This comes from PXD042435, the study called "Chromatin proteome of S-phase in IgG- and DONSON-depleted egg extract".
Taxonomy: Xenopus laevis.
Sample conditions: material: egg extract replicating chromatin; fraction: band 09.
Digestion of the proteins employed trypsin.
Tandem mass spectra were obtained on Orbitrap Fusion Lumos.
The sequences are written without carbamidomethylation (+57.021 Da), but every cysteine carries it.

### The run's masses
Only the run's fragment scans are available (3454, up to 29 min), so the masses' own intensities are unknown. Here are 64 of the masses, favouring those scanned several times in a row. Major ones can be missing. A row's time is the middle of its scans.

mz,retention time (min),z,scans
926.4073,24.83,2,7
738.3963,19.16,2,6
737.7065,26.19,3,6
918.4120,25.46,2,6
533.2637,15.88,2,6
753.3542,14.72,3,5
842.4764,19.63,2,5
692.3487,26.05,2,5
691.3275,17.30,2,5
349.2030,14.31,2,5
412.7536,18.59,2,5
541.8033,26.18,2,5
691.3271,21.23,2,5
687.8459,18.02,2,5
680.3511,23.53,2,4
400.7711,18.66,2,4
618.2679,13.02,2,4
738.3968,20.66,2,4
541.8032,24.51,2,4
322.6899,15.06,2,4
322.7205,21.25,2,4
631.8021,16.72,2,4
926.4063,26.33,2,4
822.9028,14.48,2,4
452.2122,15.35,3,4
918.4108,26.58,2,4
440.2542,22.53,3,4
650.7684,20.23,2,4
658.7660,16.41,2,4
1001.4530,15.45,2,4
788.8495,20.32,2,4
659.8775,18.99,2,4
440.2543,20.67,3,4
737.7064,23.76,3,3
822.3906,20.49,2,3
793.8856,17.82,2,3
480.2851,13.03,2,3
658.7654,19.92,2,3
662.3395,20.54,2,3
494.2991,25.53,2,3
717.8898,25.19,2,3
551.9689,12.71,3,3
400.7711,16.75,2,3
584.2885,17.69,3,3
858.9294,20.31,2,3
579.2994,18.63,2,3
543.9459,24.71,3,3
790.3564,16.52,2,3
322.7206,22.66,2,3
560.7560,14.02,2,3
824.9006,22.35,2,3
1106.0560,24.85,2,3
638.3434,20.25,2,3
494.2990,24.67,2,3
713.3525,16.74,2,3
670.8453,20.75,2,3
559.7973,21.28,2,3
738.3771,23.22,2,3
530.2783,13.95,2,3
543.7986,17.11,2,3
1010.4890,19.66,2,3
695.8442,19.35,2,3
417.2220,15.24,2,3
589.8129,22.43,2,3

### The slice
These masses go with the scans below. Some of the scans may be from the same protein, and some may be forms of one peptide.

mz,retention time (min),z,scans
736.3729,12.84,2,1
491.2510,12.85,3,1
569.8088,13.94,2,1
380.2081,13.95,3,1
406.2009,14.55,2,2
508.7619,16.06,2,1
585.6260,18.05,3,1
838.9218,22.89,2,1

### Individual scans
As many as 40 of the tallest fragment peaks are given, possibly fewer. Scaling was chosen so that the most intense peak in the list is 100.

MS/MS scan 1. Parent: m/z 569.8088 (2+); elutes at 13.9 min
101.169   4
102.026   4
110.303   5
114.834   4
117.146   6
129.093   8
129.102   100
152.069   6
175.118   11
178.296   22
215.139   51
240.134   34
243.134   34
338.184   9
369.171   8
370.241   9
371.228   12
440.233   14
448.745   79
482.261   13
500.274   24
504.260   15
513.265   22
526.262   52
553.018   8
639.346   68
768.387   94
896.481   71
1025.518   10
Peak identities: 175.12 [y1 +R], 338.18 [y2 +Y], 526.26 [y4 +ST], 639.35 [y5 +I], 768.39 [y6 +E], 896.48 [y7 +K], 448.75 [y7 2+], 1025.52 [y8 +E], 513.27 [y8 2+], 243.13 [b2 +LE], 371.23 [b3 +K], 500.27 [b4 +E], 440.23 [y7-NH3 2+], 504.26 [y8-H2O 2+], 482.26 [b4-H2O], 215.14 [a2]
Proposed peptides:
1. LEKEISTYR: 99%
Source protein: Keratin, type I cytoskeletal 19 (krt19.L, Q6IRP5) (or a close relative)

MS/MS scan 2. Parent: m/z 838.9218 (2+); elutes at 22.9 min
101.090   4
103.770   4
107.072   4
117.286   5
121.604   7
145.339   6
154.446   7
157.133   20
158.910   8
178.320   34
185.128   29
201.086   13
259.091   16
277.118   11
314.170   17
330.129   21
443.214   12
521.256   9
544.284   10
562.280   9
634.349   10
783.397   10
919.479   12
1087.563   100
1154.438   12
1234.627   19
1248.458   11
Peak identities: 521.26 [y5], 919.48 [y9], 1087.56 [y11 +PA], 544.28 [y11 2+], 1234.63 [y12 +F], 185.13 [b2 +LA], 314.17 [b3 +E], 443.21 [b4 +E], 157.13 [a2], 201.09 [int(AE)], 259.09 [int(EE)], 277.12 [int(EF)], 330.13 [int(AEE)]
Proposed peptides:
1. LAEEFPAGEVLTDSAK: 90%
Source protein: Serine/threonine-protein kinase VRK1 (vrk1.L, A0A1L8F9N0)

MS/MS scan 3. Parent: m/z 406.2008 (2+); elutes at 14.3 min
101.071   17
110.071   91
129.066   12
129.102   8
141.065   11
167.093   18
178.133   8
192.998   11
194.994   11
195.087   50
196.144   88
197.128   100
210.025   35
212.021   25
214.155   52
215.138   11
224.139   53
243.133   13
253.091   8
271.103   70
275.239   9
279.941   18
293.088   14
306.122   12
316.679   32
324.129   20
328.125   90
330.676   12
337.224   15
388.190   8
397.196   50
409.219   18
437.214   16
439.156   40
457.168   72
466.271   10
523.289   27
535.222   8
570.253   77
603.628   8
Peak identities: 271.10 [y2 +HD], 328.13 [y3 +G], 457.17 [y4 +E], 570.25 [y5 +L], 253.09 [y2-H2O], 439.16 [y4-H2O], 224.14 [b2-H2O], 337.22 [b3-H2O], 466.27 [b4-H2O], 523.29 [b5-H2O], 330.68 [b6-H2O 2+], 101.07 [a1], 214.16 [a2], 397.20 [prec-H2O 2+], 167.09 [int(GH-CO)], 195.09 [int(GH)], 215.14 [int(LE-CO)], 243.13 [int(LE)], 306.12 [int(EGH-H2O)], 324.13 [int(EGH)], 437.21 [int(LEGH)], 110.07 [imm H]
Proposed peptides:
1. QLLEGHD: 98%
Source protein: Keratin, type I cytoskeletal 19 (krt19.L, Q6IRP5) (or a close relative)

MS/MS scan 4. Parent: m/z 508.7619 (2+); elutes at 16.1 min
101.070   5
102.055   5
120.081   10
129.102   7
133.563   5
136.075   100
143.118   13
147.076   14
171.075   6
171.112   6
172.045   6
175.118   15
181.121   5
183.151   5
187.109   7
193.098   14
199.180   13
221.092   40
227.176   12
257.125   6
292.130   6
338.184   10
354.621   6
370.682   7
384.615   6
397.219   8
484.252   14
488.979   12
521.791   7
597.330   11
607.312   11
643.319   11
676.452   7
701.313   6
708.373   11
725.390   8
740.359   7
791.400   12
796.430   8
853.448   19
Peak identities: 147.08 [y1 +Q], 397.22 [y3 +HI], 484.25 [y4 +S], 597.33 [y5 +L], 725.39 [y6 +Q], 796.43 [y7 +A], 853.45 [y8 +G], 221.09 [b2 +YG], 292.13 [b3 +A], 708.37 [y6-NH3], 193.10 [a2], 257.13 [int(GAQ)], 338.18 [int(LSH)], 101.07 [imm Q], 136.08 [imm Y]
Proposed peptides:
1. YGAQLSHIQ: 99%
Source protein: Keratin, type I cytoskeletal 19 (krt19.L, Q6IRP5) (or a close relative)

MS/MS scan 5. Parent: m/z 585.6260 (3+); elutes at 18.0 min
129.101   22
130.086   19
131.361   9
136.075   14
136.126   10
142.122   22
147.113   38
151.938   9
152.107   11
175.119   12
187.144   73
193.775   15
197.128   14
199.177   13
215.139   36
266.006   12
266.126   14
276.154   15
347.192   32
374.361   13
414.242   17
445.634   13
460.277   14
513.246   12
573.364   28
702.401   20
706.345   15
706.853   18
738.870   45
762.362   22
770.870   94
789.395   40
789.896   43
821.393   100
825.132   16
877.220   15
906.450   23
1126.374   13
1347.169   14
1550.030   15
Peak identities: 147.11 [y1 +K], 276.15 [y2 +E], 347.19 [y3 +A], 460.28 [y4 +L], 573.36 [y5 +L], 702.40 [y6 +E], 706.35 [y11 2+], 770.87 [y12 2+ +E], 821.39 [y13 2+ +T], 215.14 [b2 +LT], 129.10 [y1-H2O], 130.09 [y1-NH3], 738.87 [y12-CH4SO 2+], 762.36 [y12-NH3 2+], 789.40 [y13-CH4SO 2+], 197.13 [b2-H2O], 187.14 [a2], 136.08 [imm Y], 706.85 [y11 2+ isotope], 789.90 [y13-CH4SO 2+ isotope]
Proposed peptides:
1. LTEM[+15.9949]RDQYELLAEK: 99%
Source protein: Keratin, type I cytoskeletal 19 (krt19.L, Q6IRP5) (or a close relative)

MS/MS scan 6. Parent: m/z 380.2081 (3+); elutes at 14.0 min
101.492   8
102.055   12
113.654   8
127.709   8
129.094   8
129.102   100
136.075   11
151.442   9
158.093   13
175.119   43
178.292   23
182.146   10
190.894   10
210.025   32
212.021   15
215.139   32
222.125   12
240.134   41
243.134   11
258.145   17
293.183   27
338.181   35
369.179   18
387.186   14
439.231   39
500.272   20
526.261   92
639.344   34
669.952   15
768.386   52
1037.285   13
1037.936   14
The same neutral mass as scan 1, at another charge and at about the same time. The peaks in common include that scan's b2, b4, y1, y2, y4, y5 and y6.
Peak identities: 175.12 [y1 +R], 338.18 [y2 +Y], 439.23 [y3 +T], 526.26 [y4 +S], 639.34 [y5 +I], 768.39 [y6 +E], 243.13 [b2 +LE], 500.27 [b4 +KE], 158.09 [y1-NH3], 215.14 [a2], 240.13 [int(EK-H2O)], 258.15 [int(EK)], 369.18 [int(EKE-H2O)], 387.19 [int(EKE)], 102.06 [imm E], 136.08 [imm Y]
Proposed peptides:
1. LEKEISTYR: 99%
Source protein: Keratin, type I cytoskeletal 19 (krt19.L, Q6IRP5) (or a close relative)

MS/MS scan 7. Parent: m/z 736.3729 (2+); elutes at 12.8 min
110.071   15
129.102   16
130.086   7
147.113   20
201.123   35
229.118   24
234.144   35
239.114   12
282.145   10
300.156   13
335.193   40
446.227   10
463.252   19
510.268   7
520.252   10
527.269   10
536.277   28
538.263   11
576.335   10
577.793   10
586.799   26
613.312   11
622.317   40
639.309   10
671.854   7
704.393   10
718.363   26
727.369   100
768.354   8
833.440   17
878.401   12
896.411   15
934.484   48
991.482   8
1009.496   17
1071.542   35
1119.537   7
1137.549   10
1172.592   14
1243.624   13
Peak identities: 147.11 [y1 +K], 234.14 [y2 +S], 335.19 [y3 +T], 463.25 [y4 +Q], 576.34 [y5 +I], 704.39 [y6 +Q], 833.44 [y7 +E], 934.48 [y8 +T], 1071.54 [y9 +H], 536.28 [y9 2+], 1172.59 [y10 +T], 586.80 [y10 2+], 1243.62 [y11 +A], 622.32 [y11 2+], 671.85 [y12 2+ +V], 229.12 [b2 +EV], 300.16 [b3 +A], 538.26 [b5 +TH], 639.31 [b6 +T], 768.35 [b7 +E], 896.41 [b8 +Q], 1009.50 [b9 +I], 1137.55 [b10 +Q], 129.10 [y1-H2O], 130.09 [y1-NH3], 446.23 [y4-NH3], 527.27 [y9-H2O 2+], 577.79 [y10-H2O 2+], 613.31 [y11-H2O 2+], 282.15 [b3-H2O], 520.25 [b5-H2O], 878.40 [b8-H2O], 991.48 [b9-H2O], 1119.54 [b10-H2O], 201.12 [a2], 510.27 [a5], 727.37 [prec-H2O 2+], 239.11 [int(TH)], 110.07 [imm H]
Proposed peptides:
1. EVATHTEQIQTSK: 99%
Source protein: Keratin, type I cytoskeletal 19 (krt19.L, Q6IRP5) (or a close relative)

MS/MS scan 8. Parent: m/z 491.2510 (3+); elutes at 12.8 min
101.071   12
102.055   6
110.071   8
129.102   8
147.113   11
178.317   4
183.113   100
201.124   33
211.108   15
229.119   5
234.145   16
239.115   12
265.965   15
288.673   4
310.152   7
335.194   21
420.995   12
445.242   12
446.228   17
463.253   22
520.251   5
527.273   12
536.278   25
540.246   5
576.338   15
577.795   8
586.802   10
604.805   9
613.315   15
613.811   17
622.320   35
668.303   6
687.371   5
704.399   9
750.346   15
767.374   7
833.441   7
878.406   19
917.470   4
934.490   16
Same neutral mass as scan 7, at another charge and at about the same time. Shared peaks include scan 7's y4, y5, y6, y7, y8, y9 2+, y10 2+ and y11 2+.
Peak identities: 147.11 [y1 +K], 234.15 [y2 +S], 335.19 [y3 +T], 463.25 [y4 +Q], 576.34 [y5 +I], 288.67 [y5 2+], 704.40 [y6 +Q], 833.44 [y7 +E], 934.49 [y8 +T], 536.28 [y9 2+ +H], 586.80 [y10 2+ +T], 622.32 [y11 2+ +A], 229.12 [b2 +EV], 129.10 [y1-H2O], 445.24 [y4-H2O], 446.23 [y4-NH3], 687.37 [y6-NH3], 917.47 [y8-NH3], 527.27 [y9-H2O 2+], 577.80 [y10-H2O 2+], 613.32 [y11-H2O 2+], 613.81 [y11-NH3 2+], 211.11 [b2-H2O], 520.25 [b5-H2O], 750.35 [b7-H2O], 878.41 [b8-H2O], 102.06 [a1], 201.12 [a2], 239.12 [int(TH)], 310.15 [int(ATH)], 101.07 [imm Q], 110.07 [imm H]
Proposed peptides:
1. EVATHTEQIQTSK: 99%
Source protein: Keratin, type I cytoskeletal 19 (krt19.L, Q6IRP5) (or a close relative)

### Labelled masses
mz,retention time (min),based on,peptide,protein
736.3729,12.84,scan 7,EVATHTEQIQTSK,krt19.L (or a close relative)
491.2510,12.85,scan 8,EVATHTEQIQTSK,krt19.L (or a close relative)
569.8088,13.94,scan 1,LEKEISTYR,krt19.L (or a close relative)
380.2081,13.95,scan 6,LEKEISTYR,krt19.L (or a close relative)
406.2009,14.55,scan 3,QLLEGHD,krt19.L (or a close relative)
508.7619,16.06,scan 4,YGAQLSHIQ,krt19.L (or a close relative)
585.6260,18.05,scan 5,LTEM[+15.9949]RDQYELLAEK,krt19.L (or a close relative)
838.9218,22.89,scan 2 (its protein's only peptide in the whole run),LAEEFPAGEVLTDSAK,vrk1.L (rests on one peptide)

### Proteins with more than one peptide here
- Scans 1, 3, 4, 5, 6, 7 and 8: 5 peptides of Keratin, type I cytoskeletal 19 (krt19.L, Q6IRP5). These scans cover residues 273-286, 305-317, 355-363 and 397-412 of its 412 residues.